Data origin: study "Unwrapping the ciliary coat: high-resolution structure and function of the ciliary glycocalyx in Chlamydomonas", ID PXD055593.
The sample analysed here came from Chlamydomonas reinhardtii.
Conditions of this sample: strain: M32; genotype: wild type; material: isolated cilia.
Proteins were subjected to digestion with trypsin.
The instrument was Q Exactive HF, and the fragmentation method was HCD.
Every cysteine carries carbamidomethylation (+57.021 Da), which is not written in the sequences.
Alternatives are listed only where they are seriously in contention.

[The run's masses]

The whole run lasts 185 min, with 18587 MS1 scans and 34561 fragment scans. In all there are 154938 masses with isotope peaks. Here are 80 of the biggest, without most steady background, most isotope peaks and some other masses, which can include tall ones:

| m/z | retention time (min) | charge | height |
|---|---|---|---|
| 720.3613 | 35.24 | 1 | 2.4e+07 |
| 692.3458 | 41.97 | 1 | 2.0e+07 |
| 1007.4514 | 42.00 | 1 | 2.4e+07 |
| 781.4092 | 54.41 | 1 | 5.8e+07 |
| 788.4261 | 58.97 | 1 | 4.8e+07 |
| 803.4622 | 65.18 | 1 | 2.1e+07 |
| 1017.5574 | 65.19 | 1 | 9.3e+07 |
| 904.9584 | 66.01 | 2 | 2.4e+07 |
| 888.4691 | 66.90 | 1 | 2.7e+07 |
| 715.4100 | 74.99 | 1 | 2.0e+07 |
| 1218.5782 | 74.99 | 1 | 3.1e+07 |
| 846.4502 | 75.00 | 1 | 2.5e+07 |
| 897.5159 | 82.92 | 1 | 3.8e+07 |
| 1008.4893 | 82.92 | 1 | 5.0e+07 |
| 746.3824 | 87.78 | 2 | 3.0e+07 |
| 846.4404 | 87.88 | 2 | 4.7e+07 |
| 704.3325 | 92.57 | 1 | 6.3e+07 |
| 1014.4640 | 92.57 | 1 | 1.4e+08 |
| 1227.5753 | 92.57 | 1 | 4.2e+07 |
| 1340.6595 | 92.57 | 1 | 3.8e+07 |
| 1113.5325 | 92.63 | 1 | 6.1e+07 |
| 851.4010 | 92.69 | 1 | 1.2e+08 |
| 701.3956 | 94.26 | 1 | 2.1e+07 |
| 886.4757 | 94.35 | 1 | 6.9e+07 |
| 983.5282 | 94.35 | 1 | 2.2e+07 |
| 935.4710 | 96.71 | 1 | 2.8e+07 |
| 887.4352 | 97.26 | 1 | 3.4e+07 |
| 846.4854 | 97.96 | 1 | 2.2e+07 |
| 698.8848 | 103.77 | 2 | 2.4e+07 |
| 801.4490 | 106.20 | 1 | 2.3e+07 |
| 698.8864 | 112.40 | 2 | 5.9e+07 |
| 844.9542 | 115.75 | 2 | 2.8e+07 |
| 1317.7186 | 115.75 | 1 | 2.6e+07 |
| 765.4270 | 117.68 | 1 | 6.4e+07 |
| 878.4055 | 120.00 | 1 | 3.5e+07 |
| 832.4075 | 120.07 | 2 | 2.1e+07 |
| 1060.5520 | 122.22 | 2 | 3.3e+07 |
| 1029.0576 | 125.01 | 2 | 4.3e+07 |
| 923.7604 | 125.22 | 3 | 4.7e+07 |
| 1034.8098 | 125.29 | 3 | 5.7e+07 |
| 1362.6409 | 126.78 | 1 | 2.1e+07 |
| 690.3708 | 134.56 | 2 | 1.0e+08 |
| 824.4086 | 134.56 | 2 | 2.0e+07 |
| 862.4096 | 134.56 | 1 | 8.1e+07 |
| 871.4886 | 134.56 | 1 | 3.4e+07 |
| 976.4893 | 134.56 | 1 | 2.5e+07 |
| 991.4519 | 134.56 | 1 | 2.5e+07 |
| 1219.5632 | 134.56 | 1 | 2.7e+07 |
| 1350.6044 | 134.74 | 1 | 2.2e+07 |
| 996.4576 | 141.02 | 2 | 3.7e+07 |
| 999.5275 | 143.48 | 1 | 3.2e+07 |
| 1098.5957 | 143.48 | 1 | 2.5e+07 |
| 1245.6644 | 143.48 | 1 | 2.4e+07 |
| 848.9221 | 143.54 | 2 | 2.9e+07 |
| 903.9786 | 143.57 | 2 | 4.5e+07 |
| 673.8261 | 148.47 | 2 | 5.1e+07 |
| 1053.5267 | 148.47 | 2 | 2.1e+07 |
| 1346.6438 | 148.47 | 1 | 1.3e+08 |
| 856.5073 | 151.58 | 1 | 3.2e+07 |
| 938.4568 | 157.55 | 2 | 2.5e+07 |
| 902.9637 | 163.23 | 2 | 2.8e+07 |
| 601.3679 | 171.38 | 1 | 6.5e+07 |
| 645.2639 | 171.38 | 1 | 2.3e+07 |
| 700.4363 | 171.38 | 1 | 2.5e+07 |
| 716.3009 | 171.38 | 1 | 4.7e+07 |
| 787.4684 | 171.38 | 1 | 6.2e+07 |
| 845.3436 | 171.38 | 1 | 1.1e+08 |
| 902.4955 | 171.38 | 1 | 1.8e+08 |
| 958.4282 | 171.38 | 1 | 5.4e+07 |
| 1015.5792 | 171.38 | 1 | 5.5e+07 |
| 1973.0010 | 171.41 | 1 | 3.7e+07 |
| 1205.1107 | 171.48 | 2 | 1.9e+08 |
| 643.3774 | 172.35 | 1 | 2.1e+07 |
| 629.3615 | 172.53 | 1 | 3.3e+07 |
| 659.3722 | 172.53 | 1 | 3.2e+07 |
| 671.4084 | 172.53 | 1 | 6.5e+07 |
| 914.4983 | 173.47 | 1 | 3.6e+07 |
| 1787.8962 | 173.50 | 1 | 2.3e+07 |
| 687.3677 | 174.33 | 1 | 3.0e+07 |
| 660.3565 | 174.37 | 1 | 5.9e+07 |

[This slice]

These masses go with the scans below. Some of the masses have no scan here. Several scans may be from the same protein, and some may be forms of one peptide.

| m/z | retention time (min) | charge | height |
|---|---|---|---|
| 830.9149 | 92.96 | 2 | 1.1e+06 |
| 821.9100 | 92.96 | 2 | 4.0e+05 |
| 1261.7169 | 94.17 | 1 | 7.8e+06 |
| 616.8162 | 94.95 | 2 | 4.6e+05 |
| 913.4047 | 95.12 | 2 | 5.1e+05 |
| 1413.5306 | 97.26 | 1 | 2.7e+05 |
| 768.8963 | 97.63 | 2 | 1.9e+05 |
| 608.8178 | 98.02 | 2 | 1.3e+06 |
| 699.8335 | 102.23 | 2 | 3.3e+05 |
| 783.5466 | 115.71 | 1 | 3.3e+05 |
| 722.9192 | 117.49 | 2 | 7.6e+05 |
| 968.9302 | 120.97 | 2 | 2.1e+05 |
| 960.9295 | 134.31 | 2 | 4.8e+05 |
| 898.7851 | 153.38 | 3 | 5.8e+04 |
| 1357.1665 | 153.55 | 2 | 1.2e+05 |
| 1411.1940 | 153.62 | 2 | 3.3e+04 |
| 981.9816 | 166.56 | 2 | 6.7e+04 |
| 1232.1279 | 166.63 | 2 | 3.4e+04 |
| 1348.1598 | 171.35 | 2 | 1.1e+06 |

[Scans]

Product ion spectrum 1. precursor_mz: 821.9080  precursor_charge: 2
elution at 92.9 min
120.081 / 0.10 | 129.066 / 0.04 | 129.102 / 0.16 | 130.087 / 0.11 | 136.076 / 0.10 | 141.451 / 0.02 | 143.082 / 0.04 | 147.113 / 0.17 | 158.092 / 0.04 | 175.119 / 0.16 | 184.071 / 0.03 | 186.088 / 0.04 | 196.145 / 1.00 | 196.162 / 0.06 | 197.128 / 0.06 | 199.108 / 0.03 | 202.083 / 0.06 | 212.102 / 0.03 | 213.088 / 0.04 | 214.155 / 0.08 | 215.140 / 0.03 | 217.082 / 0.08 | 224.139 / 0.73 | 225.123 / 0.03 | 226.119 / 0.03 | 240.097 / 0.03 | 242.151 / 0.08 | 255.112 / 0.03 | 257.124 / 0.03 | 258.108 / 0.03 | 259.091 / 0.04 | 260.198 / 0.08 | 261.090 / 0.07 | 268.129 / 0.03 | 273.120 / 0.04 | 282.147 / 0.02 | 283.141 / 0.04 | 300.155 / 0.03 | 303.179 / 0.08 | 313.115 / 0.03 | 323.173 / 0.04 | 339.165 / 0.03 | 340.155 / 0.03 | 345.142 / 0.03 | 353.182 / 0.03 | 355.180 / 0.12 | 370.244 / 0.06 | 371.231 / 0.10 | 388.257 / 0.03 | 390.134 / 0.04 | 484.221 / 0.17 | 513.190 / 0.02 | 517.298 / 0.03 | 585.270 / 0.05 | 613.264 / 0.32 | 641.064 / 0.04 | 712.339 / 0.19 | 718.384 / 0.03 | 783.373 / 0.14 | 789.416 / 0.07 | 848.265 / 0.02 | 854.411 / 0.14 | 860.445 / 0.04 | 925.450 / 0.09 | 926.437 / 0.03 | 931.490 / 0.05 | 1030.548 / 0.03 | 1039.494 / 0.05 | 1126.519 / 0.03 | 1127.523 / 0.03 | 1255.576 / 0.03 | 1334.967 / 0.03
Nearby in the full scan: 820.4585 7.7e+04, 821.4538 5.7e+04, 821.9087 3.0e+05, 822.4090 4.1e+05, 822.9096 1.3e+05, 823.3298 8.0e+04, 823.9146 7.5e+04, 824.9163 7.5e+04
Proposed peptide: QLME(-h2o)EVAAANSEQIK (0.45) or QLMEE(-h2o)VAAANSEQIK (0.40)
From: Cilia- and flagella-associated protein 45 (CFAP45, A8I9E8)
Assigned peaks (first sequence): 224.139 b2-H2O, 613.264 b5, 712.339 b6, 484.221 b4, 147.113 y1, 129.102 y1-H2O, 783.373 b7, 854.411 b8, 355.180 b3-H2O, 130.087 y1-NH3, 371.231 y3-NH3, 925.450 b9, 217.082 int SE, 242.151 b2, 260.198 y2, 214.155 a2, 789.416 y7, 202.083 int NS, 370.244 y3-H2O, 1039.494 b10, 585.270 a5, 931.490 y9, 143.082 int AA, 860.445 y8, 273.120 int ANS, 158.092 int AN-CO, 186.088 int AN, 388.257 y3, 1127.523 b11 M+1, 1255.576 b12, 1126.519 b11, 345.142 int SEQ, 240.097 int EQ-H2O, 258.108 int EQ, 718.384 y6, 225.123 b2-NH3, 255.112 int ANS-H2O, 1030.548 y10, 517.298 y4, 300.155 int EVA, 257.124 int AAN, 184.071 int NS-H2O, 282.147 int EVA-H2O

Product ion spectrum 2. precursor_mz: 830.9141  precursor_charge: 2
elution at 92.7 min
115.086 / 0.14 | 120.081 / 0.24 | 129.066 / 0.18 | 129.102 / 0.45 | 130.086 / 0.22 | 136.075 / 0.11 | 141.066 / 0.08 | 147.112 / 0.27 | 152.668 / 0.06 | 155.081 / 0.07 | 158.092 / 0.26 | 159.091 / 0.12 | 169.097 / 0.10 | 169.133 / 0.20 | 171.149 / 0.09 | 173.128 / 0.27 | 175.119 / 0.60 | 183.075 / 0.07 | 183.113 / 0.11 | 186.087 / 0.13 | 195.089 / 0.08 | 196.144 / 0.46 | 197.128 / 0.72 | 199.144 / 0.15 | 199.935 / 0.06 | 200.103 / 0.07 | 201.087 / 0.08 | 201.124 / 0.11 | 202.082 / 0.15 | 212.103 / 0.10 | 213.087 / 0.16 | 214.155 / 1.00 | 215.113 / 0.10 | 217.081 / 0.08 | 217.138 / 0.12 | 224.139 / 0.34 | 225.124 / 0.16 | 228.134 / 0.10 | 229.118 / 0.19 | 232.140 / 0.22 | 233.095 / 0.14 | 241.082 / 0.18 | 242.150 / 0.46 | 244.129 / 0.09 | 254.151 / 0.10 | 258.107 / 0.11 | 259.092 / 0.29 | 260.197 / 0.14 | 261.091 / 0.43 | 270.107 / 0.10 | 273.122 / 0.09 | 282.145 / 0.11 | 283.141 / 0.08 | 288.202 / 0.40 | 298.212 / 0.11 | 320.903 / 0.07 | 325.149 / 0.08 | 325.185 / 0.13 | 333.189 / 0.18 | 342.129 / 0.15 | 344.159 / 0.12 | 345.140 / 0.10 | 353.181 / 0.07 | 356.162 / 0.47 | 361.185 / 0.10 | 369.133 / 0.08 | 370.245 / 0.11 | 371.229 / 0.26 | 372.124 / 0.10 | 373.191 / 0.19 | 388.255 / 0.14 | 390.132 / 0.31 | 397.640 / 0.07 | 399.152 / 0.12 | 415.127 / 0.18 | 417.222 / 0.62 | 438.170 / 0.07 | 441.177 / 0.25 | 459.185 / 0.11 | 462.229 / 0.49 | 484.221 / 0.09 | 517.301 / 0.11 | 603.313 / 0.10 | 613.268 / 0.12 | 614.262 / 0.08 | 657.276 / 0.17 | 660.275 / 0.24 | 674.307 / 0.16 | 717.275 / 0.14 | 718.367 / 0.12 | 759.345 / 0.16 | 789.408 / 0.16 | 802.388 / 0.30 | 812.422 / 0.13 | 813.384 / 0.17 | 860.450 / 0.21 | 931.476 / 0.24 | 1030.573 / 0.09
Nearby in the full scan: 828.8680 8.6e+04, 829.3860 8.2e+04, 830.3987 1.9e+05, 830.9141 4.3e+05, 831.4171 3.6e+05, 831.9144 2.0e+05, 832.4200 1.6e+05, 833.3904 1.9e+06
Proposed peptide: QLMEEVAAANSEQIK (0.99)
From: Cilia- and flagella-associated protein 45 (CFAP45, A8I9E8)
Assigned peaks: 214.155 a2, 356.162 b3-NH3, 242.150 b2, 129.102 y1-H2O, 224.139 b2-H2O, 390.132 int MEE, 147.112 y1, 371.229 y3-NH3, 931.476 y9, 130.086 y1-NH3, 860.450 y8, 373.191 b3, 789.408 y7, 225.124 b2-NH3, 260.197 y2, 388.255 y3, 718.367 y6, 344.159 int AANS, 613.268 b5-H2O, 459.185 int NSEQ, 370.245 y3-H2O, 517.301 y4, 345.140 int SEQ, 372.124 int MEE-H2O, 484.221 b4-H2O

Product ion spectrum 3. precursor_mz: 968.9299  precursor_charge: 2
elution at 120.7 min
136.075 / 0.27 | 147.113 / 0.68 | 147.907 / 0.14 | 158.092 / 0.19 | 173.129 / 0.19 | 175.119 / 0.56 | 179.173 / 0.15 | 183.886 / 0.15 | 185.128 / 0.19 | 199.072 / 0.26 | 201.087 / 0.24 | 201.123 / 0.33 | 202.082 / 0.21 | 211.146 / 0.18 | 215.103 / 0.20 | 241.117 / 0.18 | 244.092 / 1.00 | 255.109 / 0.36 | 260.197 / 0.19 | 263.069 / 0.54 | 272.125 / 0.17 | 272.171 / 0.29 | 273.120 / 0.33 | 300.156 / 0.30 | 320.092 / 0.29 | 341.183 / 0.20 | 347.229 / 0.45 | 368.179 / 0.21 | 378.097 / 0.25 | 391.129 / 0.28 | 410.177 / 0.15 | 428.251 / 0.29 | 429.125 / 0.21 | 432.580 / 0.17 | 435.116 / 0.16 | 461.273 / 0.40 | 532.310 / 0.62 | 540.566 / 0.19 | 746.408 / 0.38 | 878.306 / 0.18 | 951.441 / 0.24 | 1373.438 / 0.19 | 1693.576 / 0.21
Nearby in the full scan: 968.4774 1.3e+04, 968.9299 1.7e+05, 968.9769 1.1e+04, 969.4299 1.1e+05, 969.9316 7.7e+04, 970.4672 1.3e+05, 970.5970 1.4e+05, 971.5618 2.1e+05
Proposed peptide: AGDM(ox)DDDAAEAIDVANSLK (0.90)
From: Uncharacterized protein (CHLRE_17g721250v5, A0A2K3CQB1)
Assigned peaks: 244.092 b3, 147.113 y1, 532.310 y5, 347.229 y3, 461.273 y4, 746.408 y7, 255.109 int ANS-H2O, 273.120 int ANS, 300.156 int AID, 320.092 int GDM(ox), 391.129 b4, 378.097 int DM(ox)D, 260.197 y2, 272.125 int AAE, 435.116 int GDM(ox)D

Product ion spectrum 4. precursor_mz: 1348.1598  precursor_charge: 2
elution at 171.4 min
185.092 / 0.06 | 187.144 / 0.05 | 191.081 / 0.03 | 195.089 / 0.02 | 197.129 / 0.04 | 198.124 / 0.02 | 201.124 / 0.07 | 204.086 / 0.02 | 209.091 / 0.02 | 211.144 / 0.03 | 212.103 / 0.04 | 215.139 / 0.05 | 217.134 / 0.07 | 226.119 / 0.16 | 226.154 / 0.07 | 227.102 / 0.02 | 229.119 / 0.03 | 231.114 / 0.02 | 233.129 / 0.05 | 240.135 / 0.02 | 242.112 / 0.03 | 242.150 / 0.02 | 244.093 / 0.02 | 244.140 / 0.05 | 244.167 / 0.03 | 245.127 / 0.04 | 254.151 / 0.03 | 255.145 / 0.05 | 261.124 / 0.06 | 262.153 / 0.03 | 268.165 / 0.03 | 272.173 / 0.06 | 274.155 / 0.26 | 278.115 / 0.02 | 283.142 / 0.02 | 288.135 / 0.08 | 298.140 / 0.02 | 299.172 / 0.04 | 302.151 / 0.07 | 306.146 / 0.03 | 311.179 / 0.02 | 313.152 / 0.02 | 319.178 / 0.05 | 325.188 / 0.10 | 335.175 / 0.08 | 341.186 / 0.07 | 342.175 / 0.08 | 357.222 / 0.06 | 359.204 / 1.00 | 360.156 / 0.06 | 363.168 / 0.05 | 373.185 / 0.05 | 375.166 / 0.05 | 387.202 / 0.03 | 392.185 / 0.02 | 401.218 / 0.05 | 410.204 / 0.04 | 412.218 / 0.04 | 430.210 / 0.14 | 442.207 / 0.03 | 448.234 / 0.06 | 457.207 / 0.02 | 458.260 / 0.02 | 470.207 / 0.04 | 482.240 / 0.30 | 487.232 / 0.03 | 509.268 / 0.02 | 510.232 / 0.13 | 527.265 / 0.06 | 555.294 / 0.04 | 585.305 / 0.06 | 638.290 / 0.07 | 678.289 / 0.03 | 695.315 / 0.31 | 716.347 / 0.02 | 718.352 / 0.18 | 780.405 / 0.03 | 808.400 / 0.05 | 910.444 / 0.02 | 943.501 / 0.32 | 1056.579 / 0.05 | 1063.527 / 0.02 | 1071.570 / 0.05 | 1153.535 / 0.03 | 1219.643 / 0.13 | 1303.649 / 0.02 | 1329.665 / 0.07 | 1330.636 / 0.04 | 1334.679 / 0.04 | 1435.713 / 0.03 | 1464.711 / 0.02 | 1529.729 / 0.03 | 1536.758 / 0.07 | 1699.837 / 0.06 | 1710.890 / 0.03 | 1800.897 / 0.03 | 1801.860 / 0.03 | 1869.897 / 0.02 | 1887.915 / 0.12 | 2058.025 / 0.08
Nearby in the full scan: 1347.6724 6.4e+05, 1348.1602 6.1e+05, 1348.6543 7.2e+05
Proposed peptide: (pyro)-QPGPFQGISTYTTDYIPKPFDPSR (0.99)
From: Uncharacterized protein (CHLRE_06g278194v5, A8J907)
Assigned peaks: 359.204 y3, 943.501 y8, 695.315 b7, 482.240 a5, 718.352 y6, 430.210 int GPFQ, 510.232 b5, 1219.643 y10, 1887.915 y16, 342.175 y3-NH3, 2058.025 y18, 302.151 int GPF, 638.290 b6, 226.154 int PK, 201.124 int IS, 1536.758 y13, 527.265 int PGPFQ, 1699.837 y14, 585.305 int PKPFD, 360.156 int PFD, 185.092 int PS, 363.168 b4, 373.185 int PFQ, 244.140 y2-H2O, 808.400 b8, 1056.579 y9, 245.127 y2-NH3, 299.172 int QGI, 1334.679 y11, 1800.897 y15, 678.289 b7-NH3, 1435.713 y12, 262.153 y2, 211.144 int IP, 780.405 a8, 191.081 b2-H2O, 209.091 b2, 392.185 int DYI, 457.207 y4-NH3, 1869.897 y16-H2O

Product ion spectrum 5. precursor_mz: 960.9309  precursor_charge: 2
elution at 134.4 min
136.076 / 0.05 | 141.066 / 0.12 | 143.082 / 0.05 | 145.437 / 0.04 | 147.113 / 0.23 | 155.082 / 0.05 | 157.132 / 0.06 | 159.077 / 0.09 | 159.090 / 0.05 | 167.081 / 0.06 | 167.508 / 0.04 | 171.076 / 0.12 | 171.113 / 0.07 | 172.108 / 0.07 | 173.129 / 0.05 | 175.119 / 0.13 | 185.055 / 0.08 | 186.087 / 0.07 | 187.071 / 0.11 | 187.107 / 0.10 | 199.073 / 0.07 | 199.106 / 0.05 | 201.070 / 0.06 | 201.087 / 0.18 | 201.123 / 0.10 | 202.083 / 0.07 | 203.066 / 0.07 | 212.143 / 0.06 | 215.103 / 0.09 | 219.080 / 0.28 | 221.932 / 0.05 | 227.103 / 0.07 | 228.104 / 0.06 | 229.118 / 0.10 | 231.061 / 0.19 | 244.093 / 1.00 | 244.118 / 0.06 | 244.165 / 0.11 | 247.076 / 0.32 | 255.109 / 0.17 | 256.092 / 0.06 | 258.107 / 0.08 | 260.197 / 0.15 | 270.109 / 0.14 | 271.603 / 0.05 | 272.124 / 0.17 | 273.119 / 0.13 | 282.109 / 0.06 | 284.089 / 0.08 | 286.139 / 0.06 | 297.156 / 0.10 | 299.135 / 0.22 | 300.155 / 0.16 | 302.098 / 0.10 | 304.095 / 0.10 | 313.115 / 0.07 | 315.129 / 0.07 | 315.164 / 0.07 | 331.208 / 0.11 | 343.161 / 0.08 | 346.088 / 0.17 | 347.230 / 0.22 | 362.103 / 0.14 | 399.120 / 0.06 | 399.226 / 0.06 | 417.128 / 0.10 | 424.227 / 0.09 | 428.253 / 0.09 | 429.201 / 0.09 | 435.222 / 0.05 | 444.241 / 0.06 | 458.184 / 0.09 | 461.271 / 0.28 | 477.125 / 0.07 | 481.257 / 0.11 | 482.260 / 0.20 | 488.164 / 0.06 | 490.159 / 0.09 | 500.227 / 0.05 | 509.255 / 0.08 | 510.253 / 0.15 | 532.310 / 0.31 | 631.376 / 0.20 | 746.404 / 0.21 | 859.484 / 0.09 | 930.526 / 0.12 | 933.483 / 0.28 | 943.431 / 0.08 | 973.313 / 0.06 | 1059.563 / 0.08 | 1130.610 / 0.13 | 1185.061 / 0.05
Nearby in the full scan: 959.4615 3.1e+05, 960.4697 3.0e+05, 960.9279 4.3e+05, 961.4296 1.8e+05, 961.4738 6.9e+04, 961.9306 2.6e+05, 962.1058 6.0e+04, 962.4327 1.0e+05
Compared with scan 3, this peptide measures about 16.00 Da lighter. Recurring here: that scan's b3, y1, y2, y3, y4, y5 and y7.
Proposed peptide: AGDMDDDAAEAIDVANSLK (0.99)
From: Uncharacterized protein (CHLRE_17g721250v5, A0A2K3CQB1)
Assigned peaks: 244.093 b3, 532.310 y5, 461.271 y4, 147.113 y1, 347.230 y3, 746.404 y7, 631.376 y6, 272.124 int AAE, 346.088 int DDD, 255.109 int ANS-H2O, 300.155 int AID, 260.197 y2, 362.103 int DMD, 1130.610 y11, 273.119 int ANS, 930.526 y9, 304.095 int GDM, 302.098 int DDA, 417.128 int DDDA, 297.156 int NSL-H2O, 490.159 b5, 859.484 y8, 429.201 int EAID, 343.161 int AAEA, 1059.563 y10, 258.107 int DAA, 315.164 int NSL, 477.125 int DMDD, 973.313 b10-H2O, 286.139 int DVA, 444.241 y4-NH3, 399.226 int AIDV

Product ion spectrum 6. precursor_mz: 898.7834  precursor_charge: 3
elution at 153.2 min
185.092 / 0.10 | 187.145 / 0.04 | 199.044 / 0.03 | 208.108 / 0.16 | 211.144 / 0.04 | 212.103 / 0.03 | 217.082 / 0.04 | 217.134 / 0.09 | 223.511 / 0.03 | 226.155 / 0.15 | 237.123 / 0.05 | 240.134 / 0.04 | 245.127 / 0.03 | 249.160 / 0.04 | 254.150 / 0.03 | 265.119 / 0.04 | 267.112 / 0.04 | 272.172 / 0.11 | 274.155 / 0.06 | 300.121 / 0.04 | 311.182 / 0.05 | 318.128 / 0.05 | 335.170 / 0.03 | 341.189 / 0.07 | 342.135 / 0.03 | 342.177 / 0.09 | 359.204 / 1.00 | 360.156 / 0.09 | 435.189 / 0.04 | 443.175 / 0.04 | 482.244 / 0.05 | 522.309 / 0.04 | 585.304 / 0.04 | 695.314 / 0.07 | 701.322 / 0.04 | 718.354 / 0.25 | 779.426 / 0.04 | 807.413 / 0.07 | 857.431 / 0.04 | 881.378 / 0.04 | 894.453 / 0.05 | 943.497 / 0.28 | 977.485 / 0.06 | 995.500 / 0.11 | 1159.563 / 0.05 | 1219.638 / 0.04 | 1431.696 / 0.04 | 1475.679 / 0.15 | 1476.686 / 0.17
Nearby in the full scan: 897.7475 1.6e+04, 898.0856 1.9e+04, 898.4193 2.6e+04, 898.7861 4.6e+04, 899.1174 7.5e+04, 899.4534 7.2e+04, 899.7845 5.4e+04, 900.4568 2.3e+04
Proposed peptide: QPGPFQGIS(-h2o)TYTTDYIPKPFDPSR (0.15) or QPGPFQGIST(-h2o)YTTDYIPKPFDPSR (0.10)
From: Uncharacterized protein (CHLRE_06g278194v5, A8J907), if the peptide is right
Assigned peaks (first sequence): 359.204 y3, 943.497 y8, 718.354 y6, 1476.686 b14 M+1, 208.108 b2-H2O, 226.155 int PK, 1475.679 b14, 995.500 b10, 185.092 int PS, 360.156 int PFD, 342.177 y3-NH3, 341.189 y3-H2O, 695.314 b7-NH3, 807.413 b8-H2O, 977.485 b10-H2O, 1159.563 b21-H2O²⁺, 894.453 b9, 237.123 int TY-CO, 318.128 int TTD, 1219.638 y10, 217.082 int TD, 240.134 int GIS(-h2o), 300.121 int DPS, 265.119 int TY, 701.322 y6-NH3, 435.189 int S(-h2o)TYT, 585.304 int PKPFD, 211.144 int IP, 245.127 y2-NH3

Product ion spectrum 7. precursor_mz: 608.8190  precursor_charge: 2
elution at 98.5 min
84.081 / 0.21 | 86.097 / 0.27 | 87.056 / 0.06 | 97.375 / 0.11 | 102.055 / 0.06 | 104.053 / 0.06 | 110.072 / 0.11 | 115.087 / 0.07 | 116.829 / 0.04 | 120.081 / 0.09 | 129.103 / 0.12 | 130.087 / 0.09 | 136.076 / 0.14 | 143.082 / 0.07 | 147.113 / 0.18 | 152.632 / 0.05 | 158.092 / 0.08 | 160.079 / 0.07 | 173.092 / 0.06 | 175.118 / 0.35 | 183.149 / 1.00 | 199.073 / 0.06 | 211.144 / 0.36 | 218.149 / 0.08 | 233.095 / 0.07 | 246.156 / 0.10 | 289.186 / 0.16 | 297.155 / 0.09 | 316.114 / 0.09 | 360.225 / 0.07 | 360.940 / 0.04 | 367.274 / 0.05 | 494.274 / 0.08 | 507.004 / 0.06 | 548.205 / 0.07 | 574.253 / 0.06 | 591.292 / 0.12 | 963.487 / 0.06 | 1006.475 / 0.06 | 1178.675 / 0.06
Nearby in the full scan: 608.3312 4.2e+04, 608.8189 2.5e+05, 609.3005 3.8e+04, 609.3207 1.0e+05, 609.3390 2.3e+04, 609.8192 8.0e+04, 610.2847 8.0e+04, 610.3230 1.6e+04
Proposed peptide: PIMTAEDVAAAK (0.85)
From: Cilia- and flagella-associated protein 45 (CFAP45, A8I9E8)
Assigned peaks: 183.149 a2, 211.144 b2, 86.097 imm(L/I), 84.081 imm(K-NH3), 147.113 y1, 289.186 y3, 129.103 y1-H2O, 316.114 int AED, 130.087 y1-NH3, 218.149 y2, 360.225 y4, 143.082 int AA, 115.087 int AA-CO, 233.095 int MT, 1006.475 y10, 173.092 int TA, 104.053 imm(M), 102.055 imm(E)

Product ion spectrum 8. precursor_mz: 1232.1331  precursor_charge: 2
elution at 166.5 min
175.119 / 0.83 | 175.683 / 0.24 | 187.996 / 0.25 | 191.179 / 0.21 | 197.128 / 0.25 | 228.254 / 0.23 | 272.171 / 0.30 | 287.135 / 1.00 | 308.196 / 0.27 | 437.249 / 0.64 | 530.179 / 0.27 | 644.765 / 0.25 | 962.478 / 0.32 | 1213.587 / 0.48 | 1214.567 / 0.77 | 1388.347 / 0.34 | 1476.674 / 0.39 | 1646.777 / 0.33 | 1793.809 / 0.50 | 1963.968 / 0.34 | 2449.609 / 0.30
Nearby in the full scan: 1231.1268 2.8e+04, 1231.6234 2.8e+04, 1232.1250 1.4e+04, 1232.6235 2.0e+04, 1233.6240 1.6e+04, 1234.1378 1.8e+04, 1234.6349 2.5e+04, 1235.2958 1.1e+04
Proposed peptide: TGQIVGLFGIFDGHGGPN(deam)AADYVR isolated at M+1 (0.75) or TGQIVGLFGIFDGHGGPNAADYVR isolated at M+2 (0.15)
From: protein-serine/threonine phosphatase (CHLRE_12g529150v5, A0A2K3D4N8)
Assigned peaks (first sequence): 287.135 b3, 175.119 y1, 1214.567 y12, 437.249 y3, 1793.809 y17, 1476.674 y14, 1963.968 y19, 1646.777 y16

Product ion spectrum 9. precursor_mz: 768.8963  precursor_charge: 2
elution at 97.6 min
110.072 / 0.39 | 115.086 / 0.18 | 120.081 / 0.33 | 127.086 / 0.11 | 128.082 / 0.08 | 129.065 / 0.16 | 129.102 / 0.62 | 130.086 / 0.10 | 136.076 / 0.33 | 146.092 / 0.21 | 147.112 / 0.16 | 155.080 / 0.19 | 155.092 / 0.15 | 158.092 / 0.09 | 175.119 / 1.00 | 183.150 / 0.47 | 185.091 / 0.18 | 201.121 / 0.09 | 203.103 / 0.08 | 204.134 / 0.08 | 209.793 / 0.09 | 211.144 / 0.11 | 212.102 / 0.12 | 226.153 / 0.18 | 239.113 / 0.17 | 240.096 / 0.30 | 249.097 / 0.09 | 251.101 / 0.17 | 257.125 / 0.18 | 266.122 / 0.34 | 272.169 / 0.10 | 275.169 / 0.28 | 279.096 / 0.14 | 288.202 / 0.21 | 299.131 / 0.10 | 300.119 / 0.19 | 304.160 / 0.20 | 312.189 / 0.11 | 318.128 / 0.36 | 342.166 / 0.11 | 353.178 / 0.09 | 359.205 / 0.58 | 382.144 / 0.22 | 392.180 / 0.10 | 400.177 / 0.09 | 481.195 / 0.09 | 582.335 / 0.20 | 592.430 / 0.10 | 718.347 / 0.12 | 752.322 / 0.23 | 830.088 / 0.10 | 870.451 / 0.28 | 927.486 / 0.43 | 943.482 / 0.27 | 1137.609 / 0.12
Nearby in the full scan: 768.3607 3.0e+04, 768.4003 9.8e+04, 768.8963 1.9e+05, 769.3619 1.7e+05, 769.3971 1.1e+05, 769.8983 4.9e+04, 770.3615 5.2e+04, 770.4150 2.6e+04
Compared with scan 4, the neutral mass is about 1158.53 Da lighter. Recurring here: scan 4's y3, y6 and y8.
Proposed peptide: TTDYIPKPFDPSR (0.99)
From: Uncharacterized protein (CHLRE_06g278194v5, A8J907)
Assigned peaks: 175.119 y1, 359.205 y3, 318.128 b3, 136.076 imm(Y), 120.081 imm(F), 943.482 y8, 300.119 b3-H2O, 185.091 b2-H2O, 718.347 y6, 392.180 int DYI, 481.195 b4, 158.092 y1-NH3, 203.103 b2

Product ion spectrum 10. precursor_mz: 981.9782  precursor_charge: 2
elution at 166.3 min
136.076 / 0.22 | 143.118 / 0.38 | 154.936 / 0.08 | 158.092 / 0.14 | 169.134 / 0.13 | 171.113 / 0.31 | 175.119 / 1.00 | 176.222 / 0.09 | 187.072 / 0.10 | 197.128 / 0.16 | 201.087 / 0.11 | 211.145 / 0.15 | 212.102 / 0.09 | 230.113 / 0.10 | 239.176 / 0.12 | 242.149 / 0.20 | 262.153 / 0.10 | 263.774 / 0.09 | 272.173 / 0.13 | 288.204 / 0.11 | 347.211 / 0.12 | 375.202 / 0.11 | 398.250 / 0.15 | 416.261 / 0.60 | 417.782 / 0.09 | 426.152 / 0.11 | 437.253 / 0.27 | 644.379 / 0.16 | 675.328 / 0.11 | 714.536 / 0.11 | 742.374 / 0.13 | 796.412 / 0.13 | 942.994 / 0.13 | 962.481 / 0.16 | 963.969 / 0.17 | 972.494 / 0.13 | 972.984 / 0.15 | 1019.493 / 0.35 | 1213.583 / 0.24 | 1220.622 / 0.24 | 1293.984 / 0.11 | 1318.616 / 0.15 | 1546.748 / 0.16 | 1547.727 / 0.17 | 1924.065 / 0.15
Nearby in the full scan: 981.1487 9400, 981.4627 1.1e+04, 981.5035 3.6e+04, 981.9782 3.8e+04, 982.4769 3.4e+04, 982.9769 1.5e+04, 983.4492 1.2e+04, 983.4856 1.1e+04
Proposed peptide: GLFGIFDGHGGPNAADYVR (0.90)
From: protein-serine/threonine phosphatase (CHLRE_12g529150v5, A0A2K3D4N8)
Assigned peaks: 175.119 y1, 143.118 a2, 1019.493 y10, 171.113 b2, 437.253 y3, 1213.583 y12, 136.076 imm(Y), 962.481 y9, 972.984 prec-H2O²⁺, 158.092 y1-NH3, 347.211 a4, 375.202 b4, 187.072 int AD, 212.102 int PN

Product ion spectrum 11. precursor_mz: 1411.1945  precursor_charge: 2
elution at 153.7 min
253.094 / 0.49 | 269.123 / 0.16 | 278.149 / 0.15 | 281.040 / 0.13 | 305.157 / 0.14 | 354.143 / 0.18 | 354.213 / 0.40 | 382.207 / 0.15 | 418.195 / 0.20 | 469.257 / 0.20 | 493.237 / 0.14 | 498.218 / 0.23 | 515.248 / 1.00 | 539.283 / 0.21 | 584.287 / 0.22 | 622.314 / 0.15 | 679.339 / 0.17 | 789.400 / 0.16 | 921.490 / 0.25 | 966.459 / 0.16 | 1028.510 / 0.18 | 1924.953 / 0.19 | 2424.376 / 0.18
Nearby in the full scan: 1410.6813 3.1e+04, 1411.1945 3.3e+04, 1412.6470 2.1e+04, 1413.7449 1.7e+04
Proposed peptide: HDTVTLTGAPAGTTGAGALAGLSTDDFFR isolated at M+1 (0.60)
From: Uncharacterized protein (CHLRE_08g369250v5, A0A2K3DH26), if the peptide is right
Assigned peaks: 253.094 b2, 584.287 y4, 469.257 y3, 1924.953 y20, 354.143 b3

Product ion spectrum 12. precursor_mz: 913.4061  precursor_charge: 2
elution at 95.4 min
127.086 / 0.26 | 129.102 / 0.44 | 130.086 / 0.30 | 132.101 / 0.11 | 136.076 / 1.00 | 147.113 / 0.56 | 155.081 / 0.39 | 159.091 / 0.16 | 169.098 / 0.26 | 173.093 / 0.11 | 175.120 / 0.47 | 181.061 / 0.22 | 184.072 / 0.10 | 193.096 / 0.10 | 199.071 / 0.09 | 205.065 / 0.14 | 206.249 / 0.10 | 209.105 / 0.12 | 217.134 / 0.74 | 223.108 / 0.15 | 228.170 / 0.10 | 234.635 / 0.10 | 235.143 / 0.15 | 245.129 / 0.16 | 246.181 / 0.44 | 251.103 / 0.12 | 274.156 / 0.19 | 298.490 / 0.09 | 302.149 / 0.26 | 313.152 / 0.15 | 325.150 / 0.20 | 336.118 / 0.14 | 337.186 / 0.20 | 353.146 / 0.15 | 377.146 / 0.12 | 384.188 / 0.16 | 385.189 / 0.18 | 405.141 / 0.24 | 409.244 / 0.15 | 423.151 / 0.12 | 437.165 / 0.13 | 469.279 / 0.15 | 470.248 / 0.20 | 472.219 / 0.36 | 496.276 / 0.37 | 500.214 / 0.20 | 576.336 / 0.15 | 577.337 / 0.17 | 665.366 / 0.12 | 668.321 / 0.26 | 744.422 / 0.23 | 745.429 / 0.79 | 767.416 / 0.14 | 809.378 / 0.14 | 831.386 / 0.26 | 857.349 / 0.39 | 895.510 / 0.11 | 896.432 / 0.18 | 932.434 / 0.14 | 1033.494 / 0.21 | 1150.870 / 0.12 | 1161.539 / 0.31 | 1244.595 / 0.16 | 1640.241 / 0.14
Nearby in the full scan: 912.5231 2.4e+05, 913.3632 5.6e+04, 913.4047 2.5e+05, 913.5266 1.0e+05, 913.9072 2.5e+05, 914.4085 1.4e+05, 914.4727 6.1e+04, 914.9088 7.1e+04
Proposed peptide: ESGPFM(ox)GATTYGDSYVK (0.99)
From: Uncharacterized protein (CHLRE_06g278194v5, A8J907)
Assigned peaks: 136.076 imm(Y), 147.113 y1, 129.102 y1-H2O, 246.181 y2, 496.276 y4, 1161.539 y11, 130.086 y1-NH3, 668.321 y6, 831.386 y7, 302.149 int GPF, 500.214 b5-H2O, 353.146 b4-H2O, 409.244 y3, 336.118 int YGD, 932.434 y8, 437.165 int TYGD, 377.146 int M(ox)GAT, 423.151 int YGDS, 228.170 y2-H2O, 199.071 b2-H2O

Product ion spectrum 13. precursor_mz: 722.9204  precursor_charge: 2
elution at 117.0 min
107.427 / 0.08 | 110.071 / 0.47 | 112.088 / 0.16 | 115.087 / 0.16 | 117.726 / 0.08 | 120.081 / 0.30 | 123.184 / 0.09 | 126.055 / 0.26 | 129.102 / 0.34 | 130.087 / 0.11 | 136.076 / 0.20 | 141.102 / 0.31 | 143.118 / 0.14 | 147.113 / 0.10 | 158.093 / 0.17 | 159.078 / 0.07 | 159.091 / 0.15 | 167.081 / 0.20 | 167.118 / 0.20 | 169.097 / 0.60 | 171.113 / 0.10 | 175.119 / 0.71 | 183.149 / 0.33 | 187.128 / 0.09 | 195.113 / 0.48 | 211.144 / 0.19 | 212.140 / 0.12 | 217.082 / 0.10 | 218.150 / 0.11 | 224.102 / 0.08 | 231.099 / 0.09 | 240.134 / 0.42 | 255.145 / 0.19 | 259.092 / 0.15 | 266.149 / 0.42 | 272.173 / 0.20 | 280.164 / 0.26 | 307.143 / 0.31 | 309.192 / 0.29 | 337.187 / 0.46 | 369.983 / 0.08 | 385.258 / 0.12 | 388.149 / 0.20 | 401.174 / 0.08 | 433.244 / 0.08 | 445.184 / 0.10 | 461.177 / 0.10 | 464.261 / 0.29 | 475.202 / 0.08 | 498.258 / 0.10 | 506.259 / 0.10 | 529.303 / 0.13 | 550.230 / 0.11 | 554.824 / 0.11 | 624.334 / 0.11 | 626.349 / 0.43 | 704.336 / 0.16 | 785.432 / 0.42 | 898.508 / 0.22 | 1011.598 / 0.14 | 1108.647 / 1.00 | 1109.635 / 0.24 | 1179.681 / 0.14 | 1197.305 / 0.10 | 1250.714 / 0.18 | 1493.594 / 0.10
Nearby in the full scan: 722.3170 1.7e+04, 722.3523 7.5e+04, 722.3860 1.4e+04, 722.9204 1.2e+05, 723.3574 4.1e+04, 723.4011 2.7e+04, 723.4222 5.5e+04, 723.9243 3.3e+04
Proposed peptide: PPAAPLLGSNAALPR (0.99)
From: Uncharacterized protein (CHLRE_06g278194v5, A8J907)
Assigned peaks: 1108.647 y11, 175.119 y1, 195.113 b2, 337.187 b4, 240.134 int PAA, 785.432 y8, 266.149 b3, 309.192 a4, 898.508 y9, 167.118 a2, 272.173 y2, 255.145 y2-NH3, 1250.714 y13, 158.093 y1-NH3, 112.088 imm(R-NH3), 1179.681 y12, 1011.598 y10, 385.258 y3, 554.824 y11²⁺

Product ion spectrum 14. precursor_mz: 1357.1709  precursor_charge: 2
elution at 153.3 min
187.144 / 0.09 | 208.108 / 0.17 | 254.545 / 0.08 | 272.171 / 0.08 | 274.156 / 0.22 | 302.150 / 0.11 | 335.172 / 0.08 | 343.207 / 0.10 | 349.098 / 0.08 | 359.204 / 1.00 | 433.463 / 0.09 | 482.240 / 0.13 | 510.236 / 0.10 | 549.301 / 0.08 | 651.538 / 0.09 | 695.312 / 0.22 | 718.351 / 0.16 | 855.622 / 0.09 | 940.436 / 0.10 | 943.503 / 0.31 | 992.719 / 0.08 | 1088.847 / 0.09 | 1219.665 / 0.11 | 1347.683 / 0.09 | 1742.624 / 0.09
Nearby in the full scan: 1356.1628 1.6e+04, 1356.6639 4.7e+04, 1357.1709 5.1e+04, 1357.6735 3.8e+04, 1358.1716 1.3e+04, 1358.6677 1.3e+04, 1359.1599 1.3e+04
Proposed peptide: QPGPFQGISTYTTDYIPKPFDPSR isolated at M+1 (0.55)
From: Uncharacterized protein (CHLRE_06g278194v5, A8J907), if the peptide is right
Assigned peaks: 359.204 y3, 943.503 y8, 695.312 b7-NH3, 208.108 b2-H2O, 718.351 y6, 1219.665 y10, 302.150 int GPF, 510.236 b5-NH3, 1347.683 prec-H2O²⁺

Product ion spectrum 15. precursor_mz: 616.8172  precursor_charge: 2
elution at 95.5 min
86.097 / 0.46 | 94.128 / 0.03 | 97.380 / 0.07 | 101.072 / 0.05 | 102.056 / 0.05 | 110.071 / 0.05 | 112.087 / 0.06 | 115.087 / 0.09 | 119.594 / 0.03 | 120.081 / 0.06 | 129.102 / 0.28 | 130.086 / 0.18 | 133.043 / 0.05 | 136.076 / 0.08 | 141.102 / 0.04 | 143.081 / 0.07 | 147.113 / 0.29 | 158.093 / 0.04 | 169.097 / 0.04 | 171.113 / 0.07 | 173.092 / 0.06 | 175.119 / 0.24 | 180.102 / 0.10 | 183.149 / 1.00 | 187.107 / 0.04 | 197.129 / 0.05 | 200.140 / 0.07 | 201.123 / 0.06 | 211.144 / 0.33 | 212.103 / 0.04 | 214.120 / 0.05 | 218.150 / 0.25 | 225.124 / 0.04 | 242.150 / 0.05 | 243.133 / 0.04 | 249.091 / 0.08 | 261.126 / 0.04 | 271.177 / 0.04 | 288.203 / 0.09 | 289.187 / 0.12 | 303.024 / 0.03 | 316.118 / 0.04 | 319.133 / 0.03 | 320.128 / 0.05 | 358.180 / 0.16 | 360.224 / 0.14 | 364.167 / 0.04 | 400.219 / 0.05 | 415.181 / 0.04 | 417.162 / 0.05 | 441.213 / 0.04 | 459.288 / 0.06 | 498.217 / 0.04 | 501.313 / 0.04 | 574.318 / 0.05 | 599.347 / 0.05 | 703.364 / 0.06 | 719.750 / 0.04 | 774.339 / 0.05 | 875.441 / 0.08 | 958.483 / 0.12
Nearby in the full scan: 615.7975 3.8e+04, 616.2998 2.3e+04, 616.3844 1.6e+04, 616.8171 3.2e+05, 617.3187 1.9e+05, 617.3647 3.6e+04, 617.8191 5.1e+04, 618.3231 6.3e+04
Compared with scan 7, the neutral mass is about 16.00 Da heavier. The peaks in common include scan 7's b2, y1, y2, y3 and y4.
Proposed peptide: PIM(ox)TAEDVAAAK (0.99)
From: Cilia- and flagella-associated protein 45 (CFAP45, A8I9E8)
Assigned peaks: 183.149 a2, 86.097 imm(L/I), 211.144 b2, 147.113 y1, 129.102 y1-H2O, 218.150 y2, 130.086 y1-NH3, 358.180 b3, 360.224 y4, 958.483 y10-CH4SO, 289.187 y3, 115.087 int AA-CO, 875.441 y9, 249.091 int M(ox)T, 171.113 int VA, 200.140 y2-H2O, 143.081 int AA, 459.288 y5, 201.123 y2-NH3, 703.364 y7, 173.092 int TA, 574.318 y6, 320.128 int M(ox)TA, 417.162 int TAED, 774.339 b7, 214.120 int AAA, 102.056 imm(E), 242.150 int VAA, 415.181 int AEDV, 441.213 b4-H2O, 271.177 y3-H2O, 261.126 int IM(ox)

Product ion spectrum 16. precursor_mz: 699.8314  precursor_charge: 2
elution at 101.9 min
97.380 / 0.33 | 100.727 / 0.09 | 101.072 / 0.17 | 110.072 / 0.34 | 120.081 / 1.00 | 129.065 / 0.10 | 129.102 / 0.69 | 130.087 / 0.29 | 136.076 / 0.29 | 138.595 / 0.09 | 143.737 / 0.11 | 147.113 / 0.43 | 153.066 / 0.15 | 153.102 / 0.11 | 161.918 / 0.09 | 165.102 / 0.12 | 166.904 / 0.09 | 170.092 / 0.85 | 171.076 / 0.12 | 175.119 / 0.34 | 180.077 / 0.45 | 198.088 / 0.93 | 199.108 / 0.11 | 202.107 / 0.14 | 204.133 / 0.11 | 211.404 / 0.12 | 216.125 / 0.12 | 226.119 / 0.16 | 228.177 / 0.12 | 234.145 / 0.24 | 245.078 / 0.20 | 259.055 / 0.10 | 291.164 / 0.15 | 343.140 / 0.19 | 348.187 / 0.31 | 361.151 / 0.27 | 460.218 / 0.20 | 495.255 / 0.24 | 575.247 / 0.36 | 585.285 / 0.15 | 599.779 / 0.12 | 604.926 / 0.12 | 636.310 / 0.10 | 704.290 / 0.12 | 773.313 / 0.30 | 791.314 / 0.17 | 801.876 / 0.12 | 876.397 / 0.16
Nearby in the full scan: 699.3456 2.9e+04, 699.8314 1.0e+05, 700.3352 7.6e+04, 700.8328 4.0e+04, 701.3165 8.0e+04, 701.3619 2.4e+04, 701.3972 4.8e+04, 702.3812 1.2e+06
Proposed peptide: QS(-h2o)YVDESLFGGSK (0.85)
From: Cilia- and flagella-associated protein 45 (CFAP45, A8I9E8)
Assigned peaks: 120.081 imm(F), 198.088 b2, 170.092 a2, 129.102 y1-H2O, 180.077 b2-H2O, 147.113 y1, 575.247 b5, 348.187 y4, 773.313 b7-H2O, 136.076 imm(Y), 130.087 y1-NH3, 361.151 b3, 495.255 y5, 234.145 y2, 460.218 b4, 245.078 int DE, 343.140 b3-H2O, 101.072 a1, 791.314 b7, 291.164 y3, 704.290 b6

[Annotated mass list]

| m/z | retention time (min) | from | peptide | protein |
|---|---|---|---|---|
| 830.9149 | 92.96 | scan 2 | QLMEEVAAANSEQIK | CFAP45 |
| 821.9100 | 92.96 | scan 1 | QLME(-h2o)EVAAANSEQIK (site uncertain) | CFAP45 |
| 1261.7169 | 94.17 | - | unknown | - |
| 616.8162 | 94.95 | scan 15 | PIM(ox)TAEDVAAAK | CFAP45 |
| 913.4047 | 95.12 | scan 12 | ESGPFM(ox)GATTYGDSYVK | Uncharacterized protein (A8J907) |
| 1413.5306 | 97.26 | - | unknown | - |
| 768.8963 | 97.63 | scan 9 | TTDYIPKPFDPSR | Uncharacterized protein (A8J907) |
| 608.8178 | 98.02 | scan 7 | PIMTAEDVAAAK | CFAP45 |
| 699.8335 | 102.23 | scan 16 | QS(-h2o)YVDESLFGGSK | CFAP45 |
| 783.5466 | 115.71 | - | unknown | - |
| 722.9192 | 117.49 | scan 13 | PPAAPLLGSNAALPR | Uncharacterized protein (A8J907) |
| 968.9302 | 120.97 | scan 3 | AGDM(ox)DDDAAEAIDVANSLK | Uncharacterized protein (A0A2K3CQB1) |
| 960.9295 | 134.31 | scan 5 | AGDMDDDAAEAIDVANSLK | Uncharacterized protein (A0A2K3CQB1) |
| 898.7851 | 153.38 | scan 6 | QPGPFQGIS(-h2o)TYTTDYIPKPFDPSR (only a guess) | Uncharacterized protein (A8J907), if the peptide is right |
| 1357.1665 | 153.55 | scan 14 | QPGPFQGISTYTTDYIPKPFDPSR isolated at M+1 (uncertain) | Uncharacterized protein (A8J907), if the peptide is right |
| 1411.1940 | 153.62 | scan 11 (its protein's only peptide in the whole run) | HDTVTLTGAPAGTTGAGALAGLSTDDFFR isolated at M+1 (uncertain) | Uncharacterized protein (A0A2K3DH26), if the peptide is right (rests on one peptide) |
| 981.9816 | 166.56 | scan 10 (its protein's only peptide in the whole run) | GLFGIFDGHGGPNAADYVR | protein-serine/threonine phosphatase (A0A2K3D4N8) (rests on one peptide) |
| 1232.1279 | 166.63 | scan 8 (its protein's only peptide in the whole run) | TGQIVGLFGIFDGHGGPN(deam)AADYVR isolated at M+1 (uncertain) | protein-serine/threonine phosphatase (A0A2K3D4N8) (rests on one peptide) |
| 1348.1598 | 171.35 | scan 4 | (pyro)-QPGPFQGISTYTTDYIPKPFDPSR | Uncharacterized protein (A8J907) |

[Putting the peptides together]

- Scans 1, 2, 7, 15 and 16: 3 peptides of Cilia- and flagella-associated protein 45 (CFAP45, A8I9E8). These scans cover residues 16-28, 73-84 and 266-280 of its 501 residues.
- Scans 4, 9, 12 and 13: 4 peptides of Uncharacterized protein (CHLRE_06g278194v5, A8J907). These scans cover residues 189-203, 309-325 and 414-437 of its 457 residues. Scans 6 and 14 may belong here too.
- Scans 8 and 10: 2 peptides of protein-serine/threonine phosphatase (CHLRE_12g529150v5, A0A2K3D4N8). These scans cover residues 51-74 of its 273 residues.